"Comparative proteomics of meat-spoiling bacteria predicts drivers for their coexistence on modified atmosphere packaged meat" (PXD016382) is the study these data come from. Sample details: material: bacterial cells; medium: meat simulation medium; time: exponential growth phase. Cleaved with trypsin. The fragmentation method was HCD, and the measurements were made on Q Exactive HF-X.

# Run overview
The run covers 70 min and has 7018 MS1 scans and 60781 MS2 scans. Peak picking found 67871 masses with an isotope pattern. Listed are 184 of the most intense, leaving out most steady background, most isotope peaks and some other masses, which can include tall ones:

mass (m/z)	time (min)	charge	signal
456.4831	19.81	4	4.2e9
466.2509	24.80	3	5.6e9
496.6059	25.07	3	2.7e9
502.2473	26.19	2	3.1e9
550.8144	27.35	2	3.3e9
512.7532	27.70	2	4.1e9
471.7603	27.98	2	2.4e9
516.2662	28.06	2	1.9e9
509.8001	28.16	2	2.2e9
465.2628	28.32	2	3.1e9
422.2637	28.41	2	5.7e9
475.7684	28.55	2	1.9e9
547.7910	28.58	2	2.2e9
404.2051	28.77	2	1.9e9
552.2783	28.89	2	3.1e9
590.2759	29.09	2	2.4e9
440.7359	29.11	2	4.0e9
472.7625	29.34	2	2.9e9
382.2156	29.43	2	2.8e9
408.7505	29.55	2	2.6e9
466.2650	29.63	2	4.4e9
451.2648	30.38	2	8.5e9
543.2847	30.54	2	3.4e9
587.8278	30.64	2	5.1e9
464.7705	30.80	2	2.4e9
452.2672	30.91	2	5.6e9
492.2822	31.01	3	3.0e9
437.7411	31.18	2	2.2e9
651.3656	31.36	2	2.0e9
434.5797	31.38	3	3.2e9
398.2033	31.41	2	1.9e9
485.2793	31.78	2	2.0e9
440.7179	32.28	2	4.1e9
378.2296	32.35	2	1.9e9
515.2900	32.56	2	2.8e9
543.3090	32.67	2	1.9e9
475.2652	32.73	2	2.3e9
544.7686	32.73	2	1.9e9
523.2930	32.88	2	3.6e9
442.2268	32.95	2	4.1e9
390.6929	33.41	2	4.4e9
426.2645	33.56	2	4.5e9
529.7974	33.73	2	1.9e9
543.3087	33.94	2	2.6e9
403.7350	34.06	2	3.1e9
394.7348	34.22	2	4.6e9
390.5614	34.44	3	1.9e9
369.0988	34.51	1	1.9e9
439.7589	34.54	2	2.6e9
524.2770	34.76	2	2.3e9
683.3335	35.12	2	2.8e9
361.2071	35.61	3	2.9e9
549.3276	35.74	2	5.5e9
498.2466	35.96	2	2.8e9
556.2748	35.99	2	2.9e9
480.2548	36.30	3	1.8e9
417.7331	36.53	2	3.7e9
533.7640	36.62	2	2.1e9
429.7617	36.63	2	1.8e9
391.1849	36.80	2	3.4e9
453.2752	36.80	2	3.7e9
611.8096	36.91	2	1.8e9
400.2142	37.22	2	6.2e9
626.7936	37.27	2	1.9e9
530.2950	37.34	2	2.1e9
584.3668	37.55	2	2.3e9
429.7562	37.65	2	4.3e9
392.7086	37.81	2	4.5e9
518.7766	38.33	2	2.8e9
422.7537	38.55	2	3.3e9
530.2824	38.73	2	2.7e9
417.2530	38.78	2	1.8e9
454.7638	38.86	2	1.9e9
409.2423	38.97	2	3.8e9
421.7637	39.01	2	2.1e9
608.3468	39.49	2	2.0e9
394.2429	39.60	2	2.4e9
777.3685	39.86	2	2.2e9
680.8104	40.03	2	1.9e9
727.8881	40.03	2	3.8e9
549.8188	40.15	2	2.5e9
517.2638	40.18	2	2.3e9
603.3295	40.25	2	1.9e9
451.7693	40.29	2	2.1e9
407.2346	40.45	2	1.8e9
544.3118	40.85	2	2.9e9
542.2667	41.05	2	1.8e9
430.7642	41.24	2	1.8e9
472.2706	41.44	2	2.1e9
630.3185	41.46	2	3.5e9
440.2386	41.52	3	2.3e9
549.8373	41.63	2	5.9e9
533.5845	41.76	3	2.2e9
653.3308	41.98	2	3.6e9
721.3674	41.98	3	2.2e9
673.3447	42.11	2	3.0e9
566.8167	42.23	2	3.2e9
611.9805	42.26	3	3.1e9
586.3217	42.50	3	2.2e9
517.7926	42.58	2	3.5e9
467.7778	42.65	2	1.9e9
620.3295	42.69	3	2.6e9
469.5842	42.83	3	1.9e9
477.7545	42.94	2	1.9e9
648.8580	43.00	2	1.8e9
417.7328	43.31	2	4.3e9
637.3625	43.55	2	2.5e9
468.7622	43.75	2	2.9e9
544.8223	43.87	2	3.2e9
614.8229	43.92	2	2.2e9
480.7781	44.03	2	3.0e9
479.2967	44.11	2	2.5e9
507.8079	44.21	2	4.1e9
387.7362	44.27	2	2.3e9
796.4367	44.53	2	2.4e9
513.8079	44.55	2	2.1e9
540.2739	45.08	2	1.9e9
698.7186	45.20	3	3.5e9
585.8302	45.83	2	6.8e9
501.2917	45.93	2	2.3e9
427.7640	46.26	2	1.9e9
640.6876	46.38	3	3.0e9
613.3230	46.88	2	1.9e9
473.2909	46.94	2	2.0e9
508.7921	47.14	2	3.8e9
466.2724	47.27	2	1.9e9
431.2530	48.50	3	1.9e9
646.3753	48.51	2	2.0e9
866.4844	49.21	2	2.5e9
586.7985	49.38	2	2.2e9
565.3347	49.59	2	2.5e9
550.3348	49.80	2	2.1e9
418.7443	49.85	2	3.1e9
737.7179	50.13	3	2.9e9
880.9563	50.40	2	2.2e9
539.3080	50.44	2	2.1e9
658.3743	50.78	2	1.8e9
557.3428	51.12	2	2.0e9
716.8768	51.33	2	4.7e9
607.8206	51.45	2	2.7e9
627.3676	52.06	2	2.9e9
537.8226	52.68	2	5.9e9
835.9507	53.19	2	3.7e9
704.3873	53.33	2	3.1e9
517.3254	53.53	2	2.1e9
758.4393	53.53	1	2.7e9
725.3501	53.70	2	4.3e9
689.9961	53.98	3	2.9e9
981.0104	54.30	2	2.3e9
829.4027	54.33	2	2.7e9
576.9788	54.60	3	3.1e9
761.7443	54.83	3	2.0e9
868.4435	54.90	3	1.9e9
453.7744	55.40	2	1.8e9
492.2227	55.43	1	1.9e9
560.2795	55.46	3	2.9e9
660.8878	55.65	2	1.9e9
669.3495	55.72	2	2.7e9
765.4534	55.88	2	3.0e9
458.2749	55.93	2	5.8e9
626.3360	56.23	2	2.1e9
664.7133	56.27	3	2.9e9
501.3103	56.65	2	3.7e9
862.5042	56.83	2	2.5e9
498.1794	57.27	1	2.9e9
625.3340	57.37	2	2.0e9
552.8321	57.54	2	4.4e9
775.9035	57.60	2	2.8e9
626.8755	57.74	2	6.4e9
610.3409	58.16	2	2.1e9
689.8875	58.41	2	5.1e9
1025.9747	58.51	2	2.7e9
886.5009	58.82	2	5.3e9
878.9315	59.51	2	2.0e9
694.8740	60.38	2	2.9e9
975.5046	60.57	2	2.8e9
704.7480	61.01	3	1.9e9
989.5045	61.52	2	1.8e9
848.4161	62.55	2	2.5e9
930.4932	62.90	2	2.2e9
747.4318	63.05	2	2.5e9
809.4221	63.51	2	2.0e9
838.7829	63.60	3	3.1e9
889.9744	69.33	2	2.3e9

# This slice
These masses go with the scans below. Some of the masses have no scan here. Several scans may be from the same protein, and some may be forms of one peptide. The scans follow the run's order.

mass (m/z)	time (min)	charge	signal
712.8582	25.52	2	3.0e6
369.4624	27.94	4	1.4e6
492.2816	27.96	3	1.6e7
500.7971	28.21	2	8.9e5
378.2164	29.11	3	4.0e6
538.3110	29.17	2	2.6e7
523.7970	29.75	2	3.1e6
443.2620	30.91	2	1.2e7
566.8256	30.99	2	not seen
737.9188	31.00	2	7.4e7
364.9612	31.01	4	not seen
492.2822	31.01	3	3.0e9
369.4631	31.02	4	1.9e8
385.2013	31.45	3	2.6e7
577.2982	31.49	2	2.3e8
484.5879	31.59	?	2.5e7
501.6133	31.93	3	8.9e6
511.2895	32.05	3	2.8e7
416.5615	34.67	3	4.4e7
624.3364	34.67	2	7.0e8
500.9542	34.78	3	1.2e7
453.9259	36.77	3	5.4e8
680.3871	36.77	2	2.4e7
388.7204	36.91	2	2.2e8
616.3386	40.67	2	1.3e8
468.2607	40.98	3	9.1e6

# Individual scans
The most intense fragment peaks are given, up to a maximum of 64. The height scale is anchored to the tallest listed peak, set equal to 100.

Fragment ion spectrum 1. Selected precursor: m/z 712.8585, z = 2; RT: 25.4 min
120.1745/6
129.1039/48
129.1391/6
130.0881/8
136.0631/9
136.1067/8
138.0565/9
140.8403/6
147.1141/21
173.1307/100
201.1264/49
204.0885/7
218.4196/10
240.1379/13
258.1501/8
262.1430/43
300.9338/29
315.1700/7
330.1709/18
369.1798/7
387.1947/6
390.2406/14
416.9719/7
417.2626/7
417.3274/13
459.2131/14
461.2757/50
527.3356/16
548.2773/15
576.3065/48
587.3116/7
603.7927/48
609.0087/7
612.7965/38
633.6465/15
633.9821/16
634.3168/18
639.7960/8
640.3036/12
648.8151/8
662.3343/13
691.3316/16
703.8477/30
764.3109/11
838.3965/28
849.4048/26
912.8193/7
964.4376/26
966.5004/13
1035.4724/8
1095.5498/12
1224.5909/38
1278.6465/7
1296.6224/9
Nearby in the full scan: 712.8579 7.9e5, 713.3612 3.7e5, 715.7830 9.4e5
Interpretation: SIEEKFDS(fo)AKDK (90%)
Protein: CsbD family protein (KII88_07735, A0AB35G0U0)
Assigned peaks:
ion	m/z
y1-18	129.10
y1-17	130.09
y1	147.11
a2	173.13
b2	201.13
EK-18 internal	240.14
EK internal	258.15
y2	262.14
S(fo)AK internal	315.17
b3	330.17
EEK-18 internal	369.18
EEK internal	387.19
y3	390.24
b4	459.21
y4	461.28
y9(2+)	548.28
y5	576.31
b5	587.31
y10-18(2+)	603.79
y10(2+)	612.80
b11(2+)	639.80
b11(2+)+i	640.30
y6	691.33
precursor-18(2+)	703.85
y7	838.40
b7	849.40
b8	964.44
y8	966.50
b9	1035.47
y9	1095.55
y10	1224.59

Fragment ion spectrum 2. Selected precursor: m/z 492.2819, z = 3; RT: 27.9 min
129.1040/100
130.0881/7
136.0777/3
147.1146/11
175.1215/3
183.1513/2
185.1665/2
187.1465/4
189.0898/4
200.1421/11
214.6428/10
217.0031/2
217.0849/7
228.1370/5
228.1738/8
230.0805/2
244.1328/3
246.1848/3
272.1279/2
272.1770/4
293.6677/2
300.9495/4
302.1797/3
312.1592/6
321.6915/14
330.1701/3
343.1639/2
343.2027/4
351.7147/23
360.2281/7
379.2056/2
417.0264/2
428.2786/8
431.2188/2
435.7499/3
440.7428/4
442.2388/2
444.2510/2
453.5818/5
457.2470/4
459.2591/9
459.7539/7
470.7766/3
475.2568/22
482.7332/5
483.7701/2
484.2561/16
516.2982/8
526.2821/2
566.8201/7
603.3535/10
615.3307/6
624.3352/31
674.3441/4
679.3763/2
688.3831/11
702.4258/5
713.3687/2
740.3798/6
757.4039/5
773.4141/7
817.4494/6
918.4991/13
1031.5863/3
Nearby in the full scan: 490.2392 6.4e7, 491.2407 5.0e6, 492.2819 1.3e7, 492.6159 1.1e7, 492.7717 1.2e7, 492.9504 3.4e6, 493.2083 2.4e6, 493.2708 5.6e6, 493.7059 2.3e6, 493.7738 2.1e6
Interpretation: VKDTITDVKDNVK (99%)
Protein: CsbD family protein (KII88_07735, A0AB35G0U0)
Assigned peaks:
ion	m/z
y1-18	129.10
y1-17	130.09
y1	147.11
DT-28 internal	189.09
DT internal	217.08
b2	228.17
DN internal	230.08
KD internal	244.13
y2	246.18
y5-17(2+)	293.67
y5(2+)	302.18
DTI-18 internal	312.16
DTI internal	330.17
b3	343.20
y6(2+)	351.71
y3	360.23
DTIT internal	431.22
b4	444.25
y4-18	457.25
y12(3+)	459.26
y8(2+)	459.75
y4	475.26
y9(2+)	516.30
y10(2+)	566.82
y5	603.35
b11(2+)	615.33
y11(2+)	624.34
y12-18(2+)	679.38
y12(2+)	688.38
y6	702.43
b7	773.41
y7	817.45
y8	918.50
y9	1031.59
Further peaks fit a co-eluting peptide: NLDVDRPR (2+, m/z 492.77): y1 175.12, b2 228.14, y2 272.18, b3 343.16, y3 428.28, b4 442.24, b6 713.37, y6 757.40

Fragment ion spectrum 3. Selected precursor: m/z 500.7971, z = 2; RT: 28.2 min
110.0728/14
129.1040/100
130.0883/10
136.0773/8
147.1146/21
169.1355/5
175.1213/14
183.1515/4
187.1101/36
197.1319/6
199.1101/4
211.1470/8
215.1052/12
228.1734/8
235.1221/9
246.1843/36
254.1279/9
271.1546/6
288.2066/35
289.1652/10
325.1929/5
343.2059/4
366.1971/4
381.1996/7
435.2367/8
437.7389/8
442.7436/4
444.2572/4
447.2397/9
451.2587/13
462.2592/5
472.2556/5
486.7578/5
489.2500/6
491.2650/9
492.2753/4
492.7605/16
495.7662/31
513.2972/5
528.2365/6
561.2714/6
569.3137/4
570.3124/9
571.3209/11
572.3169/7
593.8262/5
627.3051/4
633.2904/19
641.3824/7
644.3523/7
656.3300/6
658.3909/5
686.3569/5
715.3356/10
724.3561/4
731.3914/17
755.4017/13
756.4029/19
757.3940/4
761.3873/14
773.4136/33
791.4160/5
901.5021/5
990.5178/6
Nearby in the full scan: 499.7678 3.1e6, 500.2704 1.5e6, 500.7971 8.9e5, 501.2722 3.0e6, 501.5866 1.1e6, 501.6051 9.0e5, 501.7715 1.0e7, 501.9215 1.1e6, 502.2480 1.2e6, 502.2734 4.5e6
Against scan 2, this peptide measures about 474.24 Da lighter. Shared peaks include scan 2's b2, b3, y1 and y2. Shifted by that mass, divided by the ion's charge: scan 2's y12(2+) to 451.26 (y8(2+) here).
Interpretation: VKDT(-h2o)ITDVK (60%) or VKDTIT(-h2o)DVK (20%)
The fragments leave the site open.
Protein: CsbD family protein (KII88_07735, A0AB35G0U0), if the peptide is right
Assigned peaks (best match):
ion	m/z
y1-18	129.10
y1-17	130.09
y1	147.11
b2-17	211.15
b2	228.17
y2	246.18
b3-18	325.19
b3	343.21
y8-17(2+)	442.74
y8(2+)	451.26
y4	462.26
precursor-17(2+)	492.28
y6	658.39
b7	755.40
y7	773.41
y8	901.50

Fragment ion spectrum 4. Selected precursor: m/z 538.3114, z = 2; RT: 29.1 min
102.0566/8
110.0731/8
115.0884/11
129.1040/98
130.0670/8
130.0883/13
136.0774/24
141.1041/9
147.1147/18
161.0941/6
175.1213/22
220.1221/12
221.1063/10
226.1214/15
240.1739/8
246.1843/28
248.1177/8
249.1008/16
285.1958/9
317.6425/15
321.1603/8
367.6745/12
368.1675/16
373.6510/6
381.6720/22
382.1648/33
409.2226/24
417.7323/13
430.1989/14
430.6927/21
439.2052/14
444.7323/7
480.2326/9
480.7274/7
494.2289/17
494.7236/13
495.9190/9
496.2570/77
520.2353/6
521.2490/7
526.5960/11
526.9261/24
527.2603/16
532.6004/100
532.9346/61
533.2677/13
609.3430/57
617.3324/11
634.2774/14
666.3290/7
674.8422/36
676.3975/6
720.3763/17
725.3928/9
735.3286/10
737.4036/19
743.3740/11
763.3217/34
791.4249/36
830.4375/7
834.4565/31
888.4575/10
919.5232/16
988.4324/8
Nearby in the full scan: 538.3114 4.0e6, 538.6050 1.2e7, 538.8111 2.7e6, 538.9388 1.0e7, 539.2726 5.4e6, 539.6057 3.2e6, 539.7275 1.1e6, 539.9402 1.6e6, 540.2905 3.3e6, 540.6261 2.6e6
Interpretation: (cam)-VKDTITDVK (70%)
Protein: CsbD family protein (KII88_07735, A0AB35G0U0), if the peptide is right
Assigned peaks:
ion	m/z
a1	129.10
y1-17	130.09
y1	147.11
y2	246.18
b2	285.20
y6	676.40
y7	791.42
b7	830.44
y8	919.52

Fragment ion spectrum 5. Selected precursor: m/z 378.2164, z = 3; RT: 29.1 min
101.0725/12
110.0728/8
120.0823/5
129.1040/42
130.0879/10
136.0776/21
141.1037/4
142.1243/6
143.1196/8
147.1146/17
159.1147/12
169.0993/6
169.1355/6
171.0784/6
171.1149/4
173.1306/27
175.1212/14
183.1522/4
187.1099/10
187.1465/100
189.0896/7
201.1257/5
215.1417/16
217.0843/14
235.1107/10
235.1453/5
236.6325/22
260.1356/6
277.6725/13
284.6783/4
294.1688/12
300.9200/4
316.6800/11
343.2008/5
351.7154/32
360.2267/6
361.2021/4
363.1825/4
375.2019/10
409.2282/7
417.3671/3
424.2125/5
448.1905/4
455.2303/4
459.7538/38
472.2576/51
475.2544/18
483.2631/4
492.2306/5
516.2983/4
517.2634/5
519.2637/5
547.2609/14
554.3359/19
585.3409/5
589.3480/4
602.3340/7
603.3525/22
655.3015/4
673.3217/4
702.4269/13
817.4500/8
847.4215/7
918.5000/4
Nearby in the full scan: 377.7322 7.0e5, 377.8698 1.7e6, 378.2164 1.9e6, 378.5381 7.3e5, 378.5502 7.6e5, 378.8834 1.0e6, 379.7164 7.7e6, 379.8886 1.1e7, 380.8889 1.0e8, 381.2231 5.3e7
Compared with scan 2, this peptide measures about 342.20 Da lighter. Recurring here: that scan's y4, y5, y6, y6(2+), y7, y8, y8(2+) and y9(2+).
Interpretation: TITDVKDNVK (99%)
Protein: CsbD family protein (KII88_07735, A0AB35G0U0)
Assigned peaks:
ion	m/z
y1-18	129.10
y1-17	130.09
y1	147.11
a2	187.15
b2	215.14
y3-17	343.20
y6(2+)	351.72
y3	360.23
y7(2+)	409.23
y8(2+)	459.75
y4	475.25
y9(2+)	516.30
y5-18	585.34
y5	603.35
y6	702.43
y7	817.45
y8	918.50

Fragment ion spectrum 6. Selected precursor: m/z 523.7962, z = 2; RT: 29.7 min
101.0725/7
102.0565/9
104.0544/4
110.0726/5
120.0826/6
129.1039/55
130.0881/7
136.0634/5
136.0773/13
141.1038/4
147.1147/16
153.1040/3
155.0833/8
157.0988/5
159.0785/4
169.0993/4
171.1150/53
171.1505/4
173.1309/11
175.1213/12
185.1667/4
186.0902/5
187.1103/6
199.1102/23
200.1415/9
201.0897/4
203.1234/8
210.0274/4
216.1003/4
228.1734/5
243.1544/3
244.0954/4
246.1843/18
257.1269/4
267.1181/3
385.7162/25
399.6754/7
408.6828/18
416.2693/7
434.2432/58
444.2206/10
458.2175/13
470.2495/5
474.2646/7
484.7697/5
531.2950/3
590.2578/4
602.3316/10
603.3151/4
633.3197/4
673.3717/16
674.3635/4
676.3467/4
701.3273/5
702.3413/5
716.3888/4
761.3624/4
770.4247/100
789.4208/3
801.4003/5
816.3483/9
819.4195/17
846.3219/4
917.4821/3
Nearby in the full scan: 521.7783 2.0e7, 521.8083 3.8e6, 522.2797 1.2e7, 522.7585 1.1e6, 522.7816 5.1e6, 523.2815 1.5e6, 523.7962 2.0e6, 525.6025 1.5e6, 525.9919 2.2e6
Interpretation: VKDT(fo)ITDVK (20%) or VKDTIT(fo)DVK (15%)
The fragments leave the site open.
Protein: CsbD family protein (KII88_07735, A0AB35G0U0), if the peptide is right
Assigned peaks (best match):
ion	m/z
y1-18	129.10
y1-17	130.09
y1	147.11
b2	228.17
y2	246.18
y8(2+)	474.26
y7	819.42

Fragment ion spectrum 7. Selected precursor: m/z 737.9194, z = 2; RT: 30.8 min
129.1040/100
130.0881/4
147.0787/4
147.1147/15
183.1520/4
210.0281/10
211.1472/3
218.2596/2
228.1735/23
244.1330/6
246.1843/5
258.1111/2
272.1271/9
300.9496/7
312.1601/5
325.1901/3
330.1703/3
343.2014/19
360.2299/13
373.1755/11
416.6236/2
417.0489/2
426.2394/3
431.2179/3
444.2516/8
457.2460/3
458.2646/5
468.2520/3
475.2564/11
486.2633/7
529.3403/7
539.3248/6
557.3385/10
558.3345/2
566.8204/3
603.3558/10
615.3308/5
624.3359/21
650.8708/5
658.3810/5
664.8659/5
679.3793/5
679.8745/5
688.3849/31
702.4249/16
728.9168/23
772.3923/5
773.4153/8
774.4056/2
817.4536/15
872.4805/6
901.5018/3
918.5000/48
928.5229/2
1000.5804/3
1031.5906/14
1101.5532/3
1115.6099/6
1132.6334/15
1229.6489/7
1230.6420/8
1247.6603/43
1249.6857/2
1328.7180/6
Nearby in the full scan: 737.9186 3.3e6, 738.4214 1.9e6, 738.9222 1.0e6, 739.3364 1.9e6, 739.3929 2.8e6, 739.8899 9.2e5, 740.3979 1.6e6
The same neutral mass as scan 2, in a different charge state, but 3 min later. Recurring here: that scan's y5, y6, y7, y8, y9, y10(2+), y11(2+) and y12(2+).
Interpretation: VKDTITDVKDNVK (99%)
Protein: CsbD family protein (KII88_07735, A0AB35G0U0)
Assigned peaks:
ion	m/z
y1-18	129.10
y1-17	130.09
y1	147.11
b2-17	211.15
b2	228.17
KD internal	244.13
y2	246.18
DTI-18 internal	312.16
b3-18	325.19
DTI internal	330.17
b3	343.20
y3	360.23
b4-18	426.24
DTIT internal	431.22
b4	444.25
y4-18	457.25
KDTI internal	458.26
y4	475.26
a5	529.34
b5-18	539.32
b5	557.34
y10(2+)	566.82
y5	603.36
b11(2+)	615.33
y11(2+)	624.34
b6	658.38
b12(2+)	664.87
y12-18(2+)	679.38
y12-17(2+)	679.87
y12(2+)	688.38
y6	702.42
precursor-18(2+)	728.92
b7	773.42
y7	817.45
b8	872.48
y8	918.50
b9	1000.58
y9	1031.59
b10	1115.61
y10	1132.63
b11	1229.65
y11-17	1230.64
y11	1247.66
b12	1328.72

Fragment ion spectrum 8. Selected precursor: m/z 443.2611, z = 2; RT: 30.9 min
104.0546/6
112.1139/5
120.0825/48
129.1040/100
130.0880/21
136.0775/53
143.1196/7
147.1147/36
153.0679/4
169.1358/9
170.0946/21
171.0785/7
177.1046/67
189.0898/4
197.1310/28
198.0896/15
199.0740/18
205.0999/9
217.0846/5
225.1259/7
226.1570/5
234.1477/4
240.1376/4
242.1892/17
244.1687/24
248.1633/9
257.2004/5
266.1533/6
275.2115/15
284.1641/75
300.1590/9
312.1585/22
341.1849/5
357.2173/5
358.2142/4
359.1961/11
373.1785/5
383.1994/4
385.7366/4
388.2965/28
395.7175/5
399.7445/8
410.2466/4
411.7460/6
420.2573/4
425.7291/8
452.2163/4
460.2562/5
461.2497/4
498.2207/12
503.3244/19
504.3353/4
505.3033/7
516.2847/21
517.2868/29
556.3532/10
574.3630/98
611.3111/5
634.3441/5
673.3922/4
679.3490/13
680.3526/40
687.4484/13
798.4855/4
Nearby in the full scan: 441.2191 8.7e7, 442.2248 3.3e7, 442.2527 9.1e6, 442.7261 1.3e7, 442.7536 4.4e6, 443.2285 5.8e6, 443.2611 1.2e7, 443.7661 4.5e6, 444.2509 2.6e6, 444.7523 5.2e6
Interpretation: DT(-h2o)IADLKK (55%) or D(-h2o)TIADLKK (35%)
The fragments leave the site open.
Protein: CsbD family protein (KII88_07735, A0AB35G0U0)
Assigned peaks (best match):
ion	m/z
y1-18	129.10
y1-17	130.09
y1	147.11
a2	171.08
b2	199.07
y2-18	257.20
y2	275.21
a3	284.16
IAD internal	300.16
b3	312.16
DLK internal	357.22
b4	383.20
y3	388.30
b5	498.22
y4	503.32
y5-18	556.35
y5	574.36
b6	611.31
y6	687.45

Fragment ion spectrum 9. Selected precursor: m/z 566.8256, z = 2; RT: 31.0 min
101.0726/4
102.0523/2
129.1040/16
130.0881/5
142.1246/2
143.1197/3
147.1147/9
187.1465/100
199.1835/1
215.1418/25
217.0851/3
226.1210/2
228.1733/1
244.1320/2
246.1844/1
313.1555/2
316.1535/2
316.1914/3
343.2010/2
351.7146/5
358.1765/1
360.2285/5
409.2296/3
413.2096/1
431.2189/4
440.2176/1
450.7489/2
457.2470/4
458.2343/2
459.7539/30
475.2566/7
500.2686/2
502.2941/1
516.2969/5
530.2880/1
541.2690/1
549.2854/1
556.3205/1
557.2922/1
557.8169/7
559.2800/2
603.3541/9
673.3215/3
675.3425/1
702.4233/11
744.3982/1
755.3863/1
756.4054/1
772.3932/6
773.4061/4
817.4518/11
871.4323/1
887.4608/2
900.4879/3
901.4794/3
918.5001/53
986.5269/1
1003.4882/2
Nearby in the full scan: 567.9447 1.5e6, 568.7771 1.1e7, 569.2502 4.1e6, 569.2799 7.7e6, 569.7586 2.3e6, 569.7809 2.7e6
The same neutral mass as scan 5, at another charge, but 2 min later. The peaks in common include scan 5's y5, y6, y6(2+), y7, y7(2+), y8, y8(2+) and y9(2+).
Interpretation: TITDVKDNVK (90%)
Protein: CsbD family protein (KII88_07735, A0AB35G0U0)
Assigned peaks:
ion	m/z
y1-18	129.10
y1-17	130.09
y1	147.11
a2	187.15
b2	215.14
TD internal	217.09
y2-18	228.17
KD internal	244.13
y2	246.18
TDV internal	316.15
b3	316.19
y3-17	343.20
y6(2+)	351.71
KDN internal	358.18
y3	360.23
y7(2+)	409.23
b4-18	413.21
b4	431.22
y8-18(2+)	450.75
y4-18	457.25
y4-17	458.23
y8(2+)	459.75
y4	475.26
a5	502.29
y9(2+)	516.30
b5	530.29
precursor-18(2+)	557.82
y5	603.35
y6	702.42
b7	773.41
y7	817.45
b8	887.46
y8-18	900.49
y8-17	901.48
y8	918.50
b9	986.53

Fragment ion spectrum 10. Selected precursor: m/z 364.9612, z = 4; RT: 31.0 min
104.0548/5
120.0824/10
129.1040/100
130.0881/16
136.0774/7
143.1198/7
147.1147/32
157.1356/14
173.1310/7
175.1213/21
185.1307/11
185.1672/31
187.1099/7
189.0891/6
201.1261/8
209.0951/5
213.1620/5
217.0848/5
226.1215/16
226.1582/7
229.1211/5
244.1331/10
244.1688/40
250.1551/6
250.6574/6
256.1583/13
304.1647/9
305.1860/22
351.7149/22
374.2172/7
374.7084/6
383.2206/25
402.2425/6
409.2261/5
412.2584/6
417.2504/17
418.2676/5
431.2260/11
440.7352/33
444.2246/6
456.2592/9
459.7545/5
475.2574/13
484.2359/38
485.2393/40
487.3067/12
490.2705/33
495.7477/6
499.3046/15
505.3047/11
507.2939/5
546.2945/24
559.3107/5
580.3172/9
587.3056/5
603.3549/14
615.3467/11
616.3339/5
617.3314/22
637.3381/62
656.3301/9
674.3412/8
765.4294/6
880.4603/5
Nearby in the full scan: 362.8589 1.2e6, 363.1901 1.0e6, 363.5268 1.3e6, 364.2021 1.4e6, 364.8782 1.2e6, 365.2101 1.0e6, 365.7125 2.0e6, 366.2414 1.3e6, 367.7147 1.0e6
Interpretation: VKDT(-h2o)ITDVKDNVK (15%) or VKD(-h2o)TITDVKDNVK (10%) or VKDTIT(-h2o)DVKDNVK (5%)
The fragments leave the site open.
Protein: CsbD family protein (KII88_07735, A0AB35G0U0), if the peptide is right
Assigned peaks (best match):
ion	m/z
y1-18	129.10
y1-17	130.09
y1	147.11
y6(2+)	351.71
y7(2+)	409.23
y8(2+)	459.75
y4	475.26
y9-18(2+)	507.29
y5	603.35

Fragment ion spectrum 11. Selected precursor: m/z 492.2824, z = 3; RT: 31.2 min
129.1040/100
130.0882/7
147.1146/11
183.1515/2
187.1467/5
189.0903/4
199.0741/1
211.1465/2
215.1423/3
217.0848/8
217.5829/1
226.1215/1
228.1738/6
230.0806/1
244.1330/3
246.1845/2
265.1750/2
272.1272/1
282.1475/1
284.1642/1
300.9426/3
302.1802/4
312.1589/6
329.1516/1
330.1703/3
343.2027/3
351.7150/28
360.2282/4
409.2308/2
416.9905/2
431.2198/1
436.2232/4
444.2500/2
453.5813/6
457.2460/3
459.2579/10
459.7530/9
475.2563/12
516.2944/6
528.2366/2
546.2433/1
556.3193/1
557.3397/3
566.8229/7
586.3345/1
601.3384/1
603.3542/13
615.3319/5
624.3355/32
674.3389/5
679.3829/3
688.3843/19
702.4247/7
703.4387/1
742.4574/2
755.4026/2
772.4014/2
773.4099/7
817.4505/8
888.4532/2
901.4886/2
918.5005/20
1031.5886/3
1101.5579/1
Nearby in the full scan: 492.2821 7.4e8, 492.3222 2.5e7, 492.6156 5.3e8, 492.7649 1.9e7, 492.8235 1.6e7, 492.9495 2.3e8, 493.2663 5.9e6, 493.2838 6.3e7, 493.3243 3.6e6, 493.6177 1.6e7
The same neutral mass as scan 7, at another charge and at about the same time. Shared peaks include that scan's y5, y6, y7, y8, y9, y10(2+), y11(2+) and y12(2+).
Interpretation: VKDTITDVKDNVK (99%)
Protein: CsbD family protein (KII88_07735, A0AB35G0U0)
Assigned peaks:
ion	m/z
y1-18	129.10
y1-17	130.09
y1	147.11
TI-28 internal	187.15
DT-28 internal	189.09
DT-18 internal	199.07
b2-17	211.15
TI internal	215.14
DT internal	217.08
b2	228.17
DN internal	230.08
KD internal	244.13
y2	246.18
y5(2+)	302.18
DTI-18 internal	312.16
DNV internal	329.15
DTI internal	330.17
b3	343.20
y6(2+)	351.72
y3	360.23
y7(2+)	409.23
DTIT internal	431.22
b4	444.25
y4-18	457.25
y12(3+)	459.26
y8(2+)	459.75
y4	475.26
y9(2+)	516.29
b5	557.34
y10(2+)	566.82
y5-17	586.33
y5	603.35
b11(2+)	615.33
y11(2+)	624.34
y12-18(2+)	679.38
y12(2+)	688.38
y6	702.42
b7-18	755.40
b7	773.41
y7	817.45
y8	918.50
y9	1031.59

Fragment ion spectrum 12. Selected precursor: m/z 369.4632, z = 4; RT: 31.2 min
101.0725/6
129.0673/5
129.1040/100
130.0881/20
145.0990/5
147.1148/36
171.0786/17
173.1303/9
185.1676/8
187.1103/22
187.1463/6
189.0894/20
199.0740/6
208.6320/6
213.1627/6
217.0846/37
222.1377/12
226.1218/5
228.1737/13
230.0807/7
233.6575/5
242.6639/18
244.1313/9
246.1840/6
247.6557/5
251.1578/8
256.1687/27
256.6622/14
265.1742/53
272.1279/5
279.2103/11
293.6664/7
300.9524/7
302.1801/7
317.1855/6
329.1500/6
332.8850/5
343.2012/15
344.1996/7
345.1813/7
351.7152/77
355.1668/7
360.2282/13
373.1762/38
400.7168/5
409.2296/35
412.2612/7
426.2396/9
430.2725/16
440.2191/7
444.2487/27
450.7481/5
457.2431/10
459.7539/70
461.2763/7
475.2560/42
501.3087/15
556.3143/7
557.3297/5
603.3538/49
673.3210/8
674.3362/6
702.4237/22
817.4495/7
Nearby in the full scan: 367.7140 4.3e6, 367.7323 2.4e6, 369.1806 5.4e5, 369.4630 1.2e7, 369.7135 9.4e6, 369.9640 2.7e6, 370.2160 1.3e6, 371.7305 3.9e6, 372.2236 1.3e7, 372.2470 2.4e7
Same neutral mass as scan 2, in a different charge state, but 3 min later. Shared peaks include scan 2's y3, y4, y5, y5(2+), y6, y6(2+), y7 and y8(2+).
Interpretation: VKDTITDVKDNVK (99%)
Protein: CsbD family protein (KII88_07735, A0AB35G0U0)
Assigned peaks:
ion	m/z
y1-18	129.10
y1-17	130.09
y1	147.11
DT-28 internal	189.09
DT-18 internal	199.07
DT internal	217.08
b2	228.17
DN internal	230.08
KD internal	244.13
y2	246.18
y5-17(2+)	293.67
y5(2+)	302.18
DNV internal	329.15
b3	343.20
KDT internal	345.18
y6(2+)	351.72
y3	360.23
y7-17(2+)	400.72
y7(2+)	409.23
b4-18	426.24
b4	444.25
y8-18(2+)	450.75
y4-18	457.24
y8(2+)	459.75
y4	475.26
y5	603.35
y6	702.42
y7	817.45

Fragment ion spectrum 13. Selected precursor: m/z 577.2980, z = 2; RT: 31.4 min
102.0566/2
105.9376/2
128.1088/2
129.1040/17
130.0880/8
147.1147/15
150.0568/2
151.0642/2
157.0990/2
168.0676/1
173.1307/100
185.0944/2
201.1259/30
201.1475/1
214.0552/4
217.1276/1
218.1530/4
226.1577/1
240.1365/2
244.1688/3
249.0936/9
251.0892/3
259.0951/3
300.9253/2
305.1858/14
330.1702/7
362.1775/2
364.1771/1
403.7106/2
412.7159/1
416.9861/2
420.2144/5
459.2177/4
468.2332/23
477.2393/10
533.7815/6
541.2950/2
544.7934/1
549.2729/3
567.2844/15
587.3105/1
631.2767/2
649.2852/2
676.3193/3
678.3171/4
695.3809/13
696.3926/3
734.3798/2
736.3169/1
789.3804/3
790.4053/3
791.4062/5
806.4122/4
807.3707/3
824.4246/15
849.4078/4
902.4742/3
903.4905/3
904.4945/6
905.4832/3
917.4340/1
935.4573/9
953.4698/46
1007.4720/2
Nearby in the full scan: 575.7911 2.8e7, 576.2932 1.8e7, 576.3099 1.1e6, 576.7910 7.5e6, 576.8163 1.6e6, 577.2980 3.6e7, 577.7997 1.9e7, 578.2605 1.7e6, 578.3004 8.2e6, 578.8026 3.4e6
Compared with scan 1, the neutral mass is about 271.12 Da lighter. The peaks in common include scan 1's b2, b3, b4, b5, b7 and y1. Moved by the same mass: that scan's y5 to 305.19 (y3 here), y6 to 420.21 (y4 here), y7 to 567.28 (y5 here), y8 to 695.38 (y6 here), y9 to 824.42 (y7 here).
Interpretation: SIEEKFDSAK (99%)
Protein: CsbD family protein (KII88_07735, A0AB35G0U0)
Assigned peaks:
ion	m/z
Imm-E	102.06
y1-18	129.10
y1-17	130.09
y1	147.11
a2	173.13
b2	201.13
y2	218.15
EE internal	259.10
y3	305.19
b3	330.17
y7-18(2+)	403.71
y7(2+)	412.72
y4	420.21
b4	459.22
y8-18(2+)	468.23
y8(2+)	477.24
y9(2+)	533.78
y5-18	549.27
y5	567.28
b5	587.31
y6	695.38
b6	734.38
y7-18	806.41
y7	824.42
b7	849.41
y8-18	935.46
y8	953.47
b9	1007.47

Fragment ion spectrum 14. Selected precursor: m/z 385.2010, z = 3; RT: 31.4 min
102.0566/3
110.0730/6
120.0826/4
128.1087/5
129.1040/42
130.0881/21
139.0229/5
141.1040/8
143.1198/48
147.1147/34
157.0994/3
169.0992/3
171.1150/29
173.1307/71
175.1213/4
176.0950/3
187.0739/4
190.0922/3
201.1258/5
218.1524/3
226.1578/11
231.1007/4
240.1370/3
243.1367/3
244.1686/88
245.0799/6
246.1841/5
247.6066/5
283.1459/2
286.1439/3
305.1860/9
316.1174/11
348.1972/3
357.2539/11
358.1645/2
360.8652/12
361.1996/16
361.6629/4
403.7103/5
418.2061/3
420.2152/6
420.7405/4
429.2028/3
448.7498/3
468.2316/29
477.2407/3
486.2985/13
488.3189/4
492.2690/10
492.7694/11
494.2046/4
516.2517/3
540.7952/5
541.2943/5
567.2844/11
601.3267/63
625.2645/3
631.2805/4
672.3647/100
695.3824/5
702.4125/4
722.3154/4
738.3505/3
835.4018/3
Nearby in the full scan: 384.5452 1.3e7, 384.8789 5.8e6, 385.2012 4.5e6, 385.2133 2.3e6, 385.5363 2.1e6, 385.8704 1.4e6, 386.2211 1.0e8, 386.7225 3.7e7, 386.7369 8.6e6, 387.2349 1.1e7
Same neutral mass as scan 13, at another charge and at about the same time. Recurring here: that scan's b2, y1, y2, y3, y4, y5, y6 and y8(2+).
Interpretation: SIEEKFDSAK (99%)
Protein: CsbD family protein (KII88_07735, A0AB35G0U0)
Assigned peaks:
ion	m/z
Imm-E	102.06
Imm-F	120.08
y1-18	129.10
y1-17	130.09
y1	147.11
a2	173.13
b2	201.13
y2	218.15
y3	305.19
y6(2+)	348.20
y7-18(2+)	403.71
y4	420.22
y8-18(2+)	468.23
y8(2+)	477.24
y5	567.28
y6	695.38

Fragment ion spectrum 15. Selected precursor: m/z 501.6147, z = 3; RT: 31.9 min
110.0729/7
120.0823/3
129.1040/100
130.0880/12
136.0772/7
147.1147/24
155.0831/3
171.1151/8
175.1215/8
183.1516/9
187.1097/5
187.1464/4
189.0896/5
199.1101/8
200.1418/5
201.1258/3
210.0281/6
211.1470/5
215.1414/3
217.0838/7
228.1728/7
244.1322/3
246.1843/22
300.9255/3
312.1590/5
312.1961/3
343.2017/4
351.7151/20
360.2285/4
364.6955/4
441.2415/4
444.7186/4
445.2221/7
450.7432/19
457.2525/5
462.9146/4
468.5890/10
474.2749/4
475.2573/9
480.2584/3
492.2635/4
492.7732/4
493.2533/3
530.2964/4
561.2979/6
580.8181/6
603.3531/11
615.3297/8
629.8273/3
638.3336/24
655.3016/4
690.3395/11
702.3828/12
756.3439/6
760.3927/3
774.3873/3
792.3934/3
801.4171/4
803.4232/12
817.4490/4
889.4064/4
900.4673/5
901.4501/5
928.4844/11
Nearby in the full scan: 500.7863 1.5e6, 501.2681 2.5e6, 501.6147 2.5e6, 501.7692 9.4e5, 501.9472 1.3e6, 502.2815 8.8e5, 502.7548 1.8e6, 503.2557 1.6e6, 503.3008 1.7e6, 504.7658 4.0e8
Against scan 11, this peptide measures about 28.00 Da heavier. Recurring here: scan 11's b3, y1, y2, y3, y4, y5, y6(2+) and y7. Shifted by that mass, divided by the ion's charge: that scan's y9(2+) to 530.30, y10(2+) to 580.82, y11(2+) to 638.33, y12(2+) to 702.38, y12(3+) to 468.59.
Interpretation: VKDTIT(fo)DVKDNVK (85%)
Protein: CsbD family protein (KII88_07735, A0AB35G0U0)
Assigned peaks:
ion	m/z
y1-18	129.10
y1-17	130.09
y1	147.11
b2-17	211.15
b2	228.17
y2	246.18
b3	343.20
y6(2+)	351.72
y3	360.23
b8(2+)	450.74
y12(3+)	468.59
y4	475.26
y9(2+)	530.30
y10(2+)	580.82
y5	603.35
y11(2+)	638.33
y12(2+)	702.38
y7	817.45
y8-18	928.48

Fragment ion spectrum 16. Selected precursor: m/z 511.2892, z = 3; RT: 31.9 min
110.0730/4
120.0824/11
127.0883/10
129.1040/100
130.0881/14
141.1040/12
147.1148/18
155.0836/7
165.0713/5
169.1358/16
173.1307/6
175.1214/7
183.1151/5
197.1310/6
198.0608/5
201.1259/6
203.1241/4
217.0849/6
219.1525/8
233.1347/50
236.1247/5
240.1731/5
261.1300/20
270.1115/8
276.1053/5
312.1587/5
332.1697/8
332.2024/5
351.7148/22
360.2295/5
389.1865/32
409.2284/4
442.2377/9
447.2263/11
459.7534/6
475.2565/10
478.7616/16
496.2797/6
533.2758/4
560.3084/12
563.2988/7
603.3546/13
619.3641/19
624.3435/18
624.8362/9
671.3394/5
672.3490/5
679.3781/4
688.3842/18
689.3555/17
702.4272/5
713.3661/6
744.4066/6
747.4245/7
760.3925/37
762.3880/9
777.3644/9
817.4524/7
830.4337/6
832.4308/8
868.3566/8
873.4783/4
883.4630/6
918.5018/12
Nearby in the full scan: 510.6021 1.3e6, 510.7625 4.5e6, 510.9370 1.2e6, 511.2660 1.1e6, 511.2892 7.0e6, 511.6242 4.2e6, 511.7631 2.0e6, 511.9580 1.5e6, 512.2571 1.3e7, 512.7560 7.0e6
Compared with scan 11, this peptide measures about 57.02 Da heavier. Recurring here: scan 11's y6, y6(2+), y7, y7(2+), y8, y8(2+), y11(2+) and y12(2+). Moved by the same mass: scan 11's b7 to 830.43.
Interpretation: (cam)-VKDTITDVKDNVK (85%)
Protein: CsbD family protein (KII88_07735, A0AB35G0U0)
Assigned peaks:
ion	m/z
a1	129.10
y1-17	130.09
y1	147.11
y6(2+)	351.71
y3	360.23
y7(2+)	409.23
y8(2+)	459.75
y4	475.26
y5	603.35
y11(2+)	624.34
y12-18(2+)	679.38
y12(2+)	688.38
y6	702.43
y7	817.45
b7	830.43
y8	918.50

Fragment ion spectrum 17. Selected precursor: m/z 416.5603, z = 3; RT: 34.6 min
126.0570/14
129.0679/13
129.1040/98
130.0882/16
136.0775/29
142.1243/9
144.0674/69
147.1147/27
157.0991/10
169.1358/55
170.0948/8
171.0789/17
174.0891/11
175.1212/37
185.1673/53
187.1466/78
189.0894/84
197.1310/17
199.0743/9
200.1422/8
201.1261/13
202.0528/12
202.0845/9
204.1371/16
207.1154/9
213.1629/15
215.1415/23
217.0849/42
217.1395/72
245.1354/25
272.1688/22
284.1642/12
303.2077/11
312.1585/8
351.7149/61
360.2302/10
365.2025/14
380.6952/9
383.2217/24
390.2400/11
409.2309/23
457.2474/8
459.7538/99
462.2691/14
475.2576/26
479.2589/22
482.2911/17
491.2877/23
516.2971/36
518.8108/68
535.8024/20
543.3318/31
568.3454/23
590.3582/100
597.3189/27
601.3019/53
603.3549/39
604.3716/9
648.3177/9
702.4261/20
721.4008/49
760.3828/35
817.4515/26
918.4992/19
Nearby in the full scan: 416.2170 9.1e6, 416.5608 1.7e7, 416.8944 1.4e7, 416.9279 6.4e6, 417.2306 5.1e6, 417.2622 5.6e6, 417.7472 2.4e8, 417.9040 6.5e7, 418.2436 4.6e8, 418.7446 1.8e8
Relative to scan 9, the neutral mass is about 115.02 Da heavier. The peaks in common include scan 9's y5, y6, y6(2+), y7, y7(2+), y8, y8(2+) and y9(2+).
Interpretation: DTITDVKDNVK (99%)
Protein: CsbD family protein (KII88_07735, A0AB35G0U0)
Assigned peaks:
ion	m/z
y1-18	129.10
y1-17	130.09
y1	147.11
a2	189.09
b2-18	199.07
b2	217.08
b3-18	312.16
y6(2+)	351.71
y3	360.23
y7(2+)	409.23
y4-18	457.25
y8(2+)	459.75
y4	475.26
y9(2+)	516.30
y5	603.35
y6	702.43
y7	817.45
y8	918.50

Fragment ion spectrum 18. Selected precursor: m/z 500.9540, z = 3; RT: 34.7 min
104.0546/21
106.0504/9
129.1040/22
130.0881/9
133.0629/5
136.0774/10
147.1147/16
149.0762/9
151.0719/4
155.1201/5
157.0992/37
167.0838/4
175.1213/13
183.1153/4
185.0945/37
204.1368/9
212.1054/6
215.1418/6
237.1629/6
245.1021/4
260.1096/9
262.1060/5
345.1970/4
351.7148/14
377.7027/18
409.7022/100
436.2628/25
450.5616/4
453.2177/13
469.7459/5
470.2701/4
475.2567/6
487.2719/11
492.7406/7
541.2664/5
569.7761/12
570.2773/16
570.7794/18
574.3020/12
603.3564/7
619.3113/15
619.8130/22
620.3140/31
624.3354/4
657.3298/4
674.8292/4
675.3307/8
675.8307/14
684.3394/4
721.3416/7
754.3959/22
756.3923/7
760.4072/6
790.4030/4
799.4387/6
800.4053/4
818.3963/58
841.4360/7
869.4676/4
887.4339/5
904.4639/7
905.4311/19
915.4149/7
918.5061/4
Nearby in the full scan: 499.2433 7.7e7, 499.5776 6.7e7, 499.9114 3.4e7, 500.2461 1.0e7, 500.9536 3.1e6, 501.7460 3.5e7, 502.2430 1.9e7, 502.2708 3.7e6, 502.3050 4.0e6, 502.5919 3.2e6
Interpretation: (+26)-VKDTITDVKDNVK (35%)
Protein: CsbD family protein (KII88_07735, A0AB35G0U0), if the peptide is right
Assigned peaks:
ion	m/z
y1-18	129.10
y1-17	130.09
y1	147.11
b2-17	237.16
y6(2+)	351.71
b4	470.27
y4	475.26
y5	603.36
y11(2+)	624.34
y7-18	799.44
y8	918.51

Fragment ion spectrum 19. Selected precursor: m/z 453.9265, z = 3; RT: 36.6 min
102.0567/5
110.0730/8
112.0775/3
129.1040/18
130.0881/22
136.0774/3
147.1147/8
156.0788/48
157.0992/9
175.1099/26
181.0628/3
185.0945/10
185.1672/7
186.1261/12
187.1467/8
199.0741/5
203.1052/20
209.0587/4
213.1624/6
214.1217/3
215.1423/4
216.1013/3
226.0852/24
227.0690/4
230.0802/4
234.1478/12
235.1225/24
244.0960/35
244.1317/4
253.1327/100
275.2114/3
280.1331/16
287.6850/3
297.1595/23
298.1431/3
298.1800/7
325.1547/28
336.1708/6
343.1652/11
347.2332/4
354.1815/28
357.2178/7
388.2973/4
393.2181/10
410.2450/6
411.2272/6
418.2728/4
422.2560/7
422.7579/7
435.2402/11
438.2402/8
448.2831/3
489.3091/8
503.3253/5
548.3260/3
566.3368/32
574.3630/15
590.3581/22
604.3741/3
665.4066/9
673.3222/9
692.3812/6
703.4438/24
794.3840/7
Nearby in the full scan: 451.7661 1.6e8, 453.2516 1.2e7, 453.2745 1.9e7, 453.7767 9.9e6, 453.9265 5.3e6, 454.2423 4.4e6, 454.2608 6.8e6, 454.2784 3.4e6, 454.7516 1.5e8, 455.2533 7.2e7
Interpretation: DNVKDTIADLKK (90%)
Protein: CsbD family protein (KII88_07735, A0AB35G0U0)
Assigned peaks:
ion	m/z
y1-18	129.10
y1-17	130.09
y1	147.11
b2	230.08
y2	275.21
y5(2+)	287.69
y3	388.30
y4	503.33
y5	574.36
b6	673.32
Further peaks fit a co-eluting peptide: TTLTAAISK (2+, m/z 453.27): b2 203.11, y2 234.15, y3 347.23, y4 418.27, y5 489.31, y6 590.36, y7 703.44

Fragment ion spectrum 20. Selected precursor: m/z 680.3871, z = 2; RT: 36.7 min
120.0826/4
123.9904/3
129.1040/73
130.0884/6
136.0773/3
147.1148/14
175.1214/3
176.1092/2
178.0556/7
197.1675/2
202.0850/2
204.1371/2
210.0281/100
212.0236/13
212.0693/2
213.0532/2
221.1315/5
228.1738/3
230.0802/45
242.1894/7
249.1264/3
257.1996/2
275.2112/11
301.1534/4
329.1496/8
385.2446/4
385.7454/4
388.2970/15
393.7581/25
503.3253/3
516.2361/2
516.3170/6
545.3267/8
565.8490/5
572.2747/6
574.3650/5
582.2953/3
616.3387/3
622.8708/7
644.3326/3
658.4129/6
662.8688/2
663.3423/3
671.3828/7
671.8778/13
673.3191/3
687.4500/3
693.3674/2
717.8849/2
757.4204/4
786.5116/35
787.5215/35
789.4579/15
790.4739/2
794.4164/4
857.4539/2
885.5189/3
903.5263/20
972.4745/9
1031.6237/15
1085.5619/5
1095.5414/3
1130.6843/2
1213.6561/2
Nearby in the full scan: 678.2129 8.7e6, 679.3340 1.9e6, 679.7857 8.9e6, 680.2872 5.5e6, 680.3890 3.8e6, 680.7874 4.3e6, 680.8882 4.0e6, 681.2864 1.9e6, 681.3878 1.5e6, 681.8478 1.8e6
Same neutral mass as scan 19, at another charge and at about the same time. Shared peaks include scan 19's b2, b6, y1, y2, y3, y4 and y5.
Interpretation: DNVKDTIADLKK (99%)
Protein: CsbD family protein (KII88_07735, A0AB35G0U0)
Assigned peaks:
ion	m/z
y1-18	129.10
y1-17	130.09
y1	147.11
a2	202.09
b2-18	212.07
b2-17	213.05
b2	230.08
y2-18	257.20
y2	275.21
a3	301.15
b3	329.15
y7-18(2+)	385.75
y3	388.30
y4	503.33
y9(2+)	516.32
y10(2+)	565.85
b5	572.27
y5	574.37
y11(2+)	622.87
precursor-18(2+)	671.38
precursor-17(2+)	671.88
b6	673.32
y6	687.45
b8	857.45
y8-18	885.52
y8	903.53
b9	972.47
y9	1031.62
b10	1085.56
y10	1130.68
b11	1213.66

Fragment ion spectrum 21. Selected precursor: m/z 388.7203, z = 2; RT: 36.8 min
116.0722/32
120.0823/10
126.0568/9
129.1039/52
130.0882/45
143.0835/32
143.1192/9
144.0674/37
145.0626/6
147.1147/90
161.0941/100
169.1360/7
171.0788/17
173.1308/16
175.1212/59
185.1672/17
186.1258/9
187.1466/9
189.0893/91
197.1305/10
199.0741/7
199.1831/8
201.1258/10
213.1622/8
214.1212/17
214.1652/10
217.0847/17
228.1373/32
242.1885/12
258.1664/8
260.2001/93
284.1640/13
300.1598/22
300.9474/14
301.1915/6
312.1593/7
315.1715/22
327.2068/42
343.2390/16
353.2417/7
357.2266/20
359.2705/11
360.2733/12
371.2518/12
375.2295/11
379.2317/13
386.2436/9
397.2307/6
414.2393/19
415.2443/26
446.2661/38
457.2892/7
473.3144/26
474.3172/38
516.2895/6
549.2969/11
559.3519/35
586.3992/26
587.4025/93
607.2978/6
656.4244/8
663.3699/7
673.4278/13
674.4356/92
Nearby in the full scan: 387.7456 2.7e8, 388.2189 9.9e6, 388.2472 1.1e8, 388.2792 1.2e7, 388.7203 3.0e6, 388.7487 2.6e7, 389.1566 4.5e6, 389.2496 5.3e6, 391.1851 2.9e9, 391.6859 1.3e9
Interpretation: DTIADLK with an M+1 precursor (99%)
Protein: CsbD family protein (KII88_07735, A0AB35G0U0)
Assigned peaks:
ion	m/z
y1-18	129.10
y1-17	130.09
y1	147.11
a2	189.09
b2-18	199.07
b2	217.08
y2-18	242.19
y2	260.20
IAD internal	300.16
b3-18	312.16
y3	375.23
y4	446.27
y5	559.35

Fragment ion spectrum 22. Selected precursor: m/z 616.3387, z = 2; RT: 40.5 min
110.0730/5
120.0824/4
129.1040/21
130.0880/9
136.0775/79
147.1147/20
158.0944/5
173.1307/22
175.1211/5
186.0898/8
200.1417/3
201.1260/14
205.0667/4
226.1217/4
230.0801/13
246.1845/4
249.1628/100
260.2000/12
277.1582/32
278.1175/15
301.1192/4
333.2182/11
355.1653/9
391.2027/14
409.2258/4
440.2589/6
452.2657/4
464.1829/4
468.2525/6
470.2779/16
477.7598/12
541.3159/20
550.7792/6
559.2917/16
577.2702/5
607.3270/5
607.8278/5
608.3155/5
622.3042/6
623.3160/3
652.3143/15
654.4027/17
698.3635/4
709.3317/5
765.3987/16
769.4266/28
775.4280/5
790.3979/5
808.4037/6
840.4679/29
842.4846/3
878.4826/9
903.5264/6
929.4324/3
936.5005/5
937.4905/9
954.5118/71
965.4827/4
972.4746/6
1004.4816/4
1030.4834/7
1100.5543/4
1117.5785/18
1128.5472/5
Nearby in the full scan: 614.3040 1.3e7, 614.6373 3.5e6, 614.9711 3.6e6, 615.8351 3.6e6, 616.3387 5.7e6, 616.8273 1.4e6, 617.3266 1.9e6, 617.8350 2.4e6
Compared with scan 19, the neutral mass is about 128.09 Da lighter. Shared peaks include scan 19's b2 and y1. Moved by the same mass: scan 19's y3 to 260.20 (y2 here).
Interpretation: DNVKDTIADLK (90%)
Protein: CsbD family protein (KII88_07735, A0AB35G0U0)
Assigned peaks:
ion	m/z
y1-18	129.10
y1-17	130.09
y1	147.11
b2	230.08
y2	260.20
y8(2+)	452.27
precursor-18(2+)	607.33
precursor-17(2+)	607.83
y7	775.43
y8	903.53
b9	972.47

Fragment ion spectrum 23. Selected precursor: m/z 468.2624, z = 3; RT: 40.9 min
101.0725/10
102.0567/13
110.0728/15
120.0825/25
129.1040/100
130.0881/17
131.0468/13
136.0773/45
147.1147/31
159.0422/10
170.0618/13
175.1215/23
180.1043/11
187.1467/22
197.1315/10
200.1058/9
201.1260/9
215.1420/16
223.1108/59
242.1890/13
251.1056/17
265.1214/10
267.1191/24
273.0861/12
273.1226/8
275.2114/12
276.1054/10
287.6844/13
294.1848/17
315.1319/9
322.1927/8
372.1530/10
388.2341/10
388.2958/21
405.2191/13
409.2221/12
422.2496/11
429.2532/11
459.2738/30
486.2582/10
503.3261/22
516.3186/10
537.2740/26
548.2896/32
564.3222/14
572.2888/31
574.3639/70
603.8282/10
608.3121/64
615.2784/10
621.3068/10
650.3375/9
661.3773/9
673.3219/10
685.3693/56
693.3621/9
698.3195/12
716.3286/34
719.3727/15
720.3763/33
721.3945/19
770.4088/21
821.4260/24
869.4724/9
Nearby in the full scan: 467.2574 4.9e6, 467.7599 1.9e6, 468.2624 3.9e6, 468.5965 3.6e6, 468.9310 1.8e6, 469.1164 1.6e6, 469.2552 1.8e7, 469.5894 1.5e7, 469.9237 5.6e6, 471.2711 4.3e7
Against scan 20, the neutral mass is about 43.01 Da heavier. Shared peaks include scan 20's y1, y2, y3, y4, y5 and y9(2+). Moved by the same mass: scan 20's b2 to 273.09, b3 to 372.15, b5 to 615.28, b6 to 716.33.
Interpretation: (carb)-DNVKDTIADLKK (85%)
Protein: CsbD family protein (KII88_07735, A0AB35G0U0)
Assigned peaks:
ion	m/z
y1-18	129.10
y1-17	130.09
a1	131.05
y1	147.11
b1	159.04
b2	273.09
y2	275.21
y5(2+)	287.68
b3	372.15
y3	388.30
y4	503.33
y9(2+)	516.32
y5	574.36
b5	615.28
b6-18	698.32
b6	716.33

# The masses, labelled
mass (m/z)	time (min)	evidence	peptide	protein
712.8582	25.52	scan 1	SIEEKFDS(fo)AKDK	CsbD family protein (A0AB35G0U0)
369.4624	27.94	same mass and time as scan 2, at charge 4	VKDTITDVKDNVK	CsbD family protein (A0AB35G0U0)
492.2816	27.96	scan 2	VKDTITDVKDNVK	CsbD family protein (A0AB35G0U0)
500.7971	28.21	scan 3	VKDT(-h2o)ITDVK (uncertain)	CsbD family protein (A0AB35G0U0), if the peptide is right
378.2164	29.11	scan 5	TITDVKDNVK	CsbD family protein (A0AB35G0U0)
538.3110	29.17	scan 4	(cam)-VKDTITDVK (uncertain)	CsbD family protein (A0AB35G0U0), if the peptide is right
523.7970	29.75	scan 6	VKDT(fo)ITDVK (only a guess)	CsbD family protein (A0AB35G0U0), if the peptide is right
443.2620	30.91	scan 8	DT(-h2o)IADLKK (site uncertain)	CsbD family protein (A0AB35G0U0)
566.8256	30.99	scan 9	TITDVKDNVK	CsbD family protein (A0AB35G0U0)
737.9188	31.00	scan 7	VKDTITDVKDNVK	CsbD family protein (A0AB35G0U0)
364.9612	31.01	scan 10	VKDT(-h2o)ITDVKDNVK (only a guess)	CsbD family protein (A0AB35G0U0), if the peptide is right
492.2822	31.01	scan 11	VKDTITDVKDNVK	CsbD family protein (A0AB35G0U0)
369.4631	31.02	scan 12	VKDTITDVKDNVK	CsbD family protein (A0AB35G0U0)
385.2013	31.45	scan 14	SIEEKFDSAK	CsbD family protein (A0AB35G0U0)
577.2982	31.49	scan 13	SIEEKFDSAK	CsbD family protein (A0AB35G0U0)
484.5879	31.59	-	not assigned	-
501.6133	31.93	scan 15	VKDTIT(fo)DVKDNVK	CsbD family protein (A0AB35G0U0)
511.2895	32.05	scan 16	(cam)-VKDTITDVKDNVK	CsbD family protein (A0AB35G0U0)
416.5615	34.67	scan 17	DTITDVKDNVK	CsbD family protein (A0AB35G0U0)
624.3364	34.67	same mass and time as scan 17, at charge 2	DTITDVKDNVK	CsbD family protein (A0AB35G0U0)
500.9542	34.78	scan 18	(+26)-VKDTITDVKDNVK (only a guess)	CsbD family protein (A0AB35G0U0), if the peptide is right
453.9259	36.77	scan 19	DNVKDTIADLKK	CsbD family protein (A0AB35G0U0)
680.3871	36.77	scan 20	DNVKDTIADLKK	CsbD family protein (A0AB35G0U0)
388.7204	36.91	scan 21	DTIADLK with an M+1 precursor	CsbD family protein (A0AB35G0U0)
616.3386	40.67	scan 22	DNVKDTIADLK	CsbD family protein (A0AB35G0U0)
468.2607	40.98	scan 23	(carb)-DNVKDTIADLKK	CsbD family protein (A0AB35G0U0)

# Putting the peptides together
- Scans 1, 2, 5, 7, 8, 9, 11, 12, 13, 14, 15, 16, 17, 19, 20, 21, 22 and 23: 9 peptides of CsbD family protein (KII88_07735, A0AB35G0U0). These scans cover residues 2-13 and 44-64 of its 68 residues. Scans 3, 4, 6, 10 and 18 may belong here too.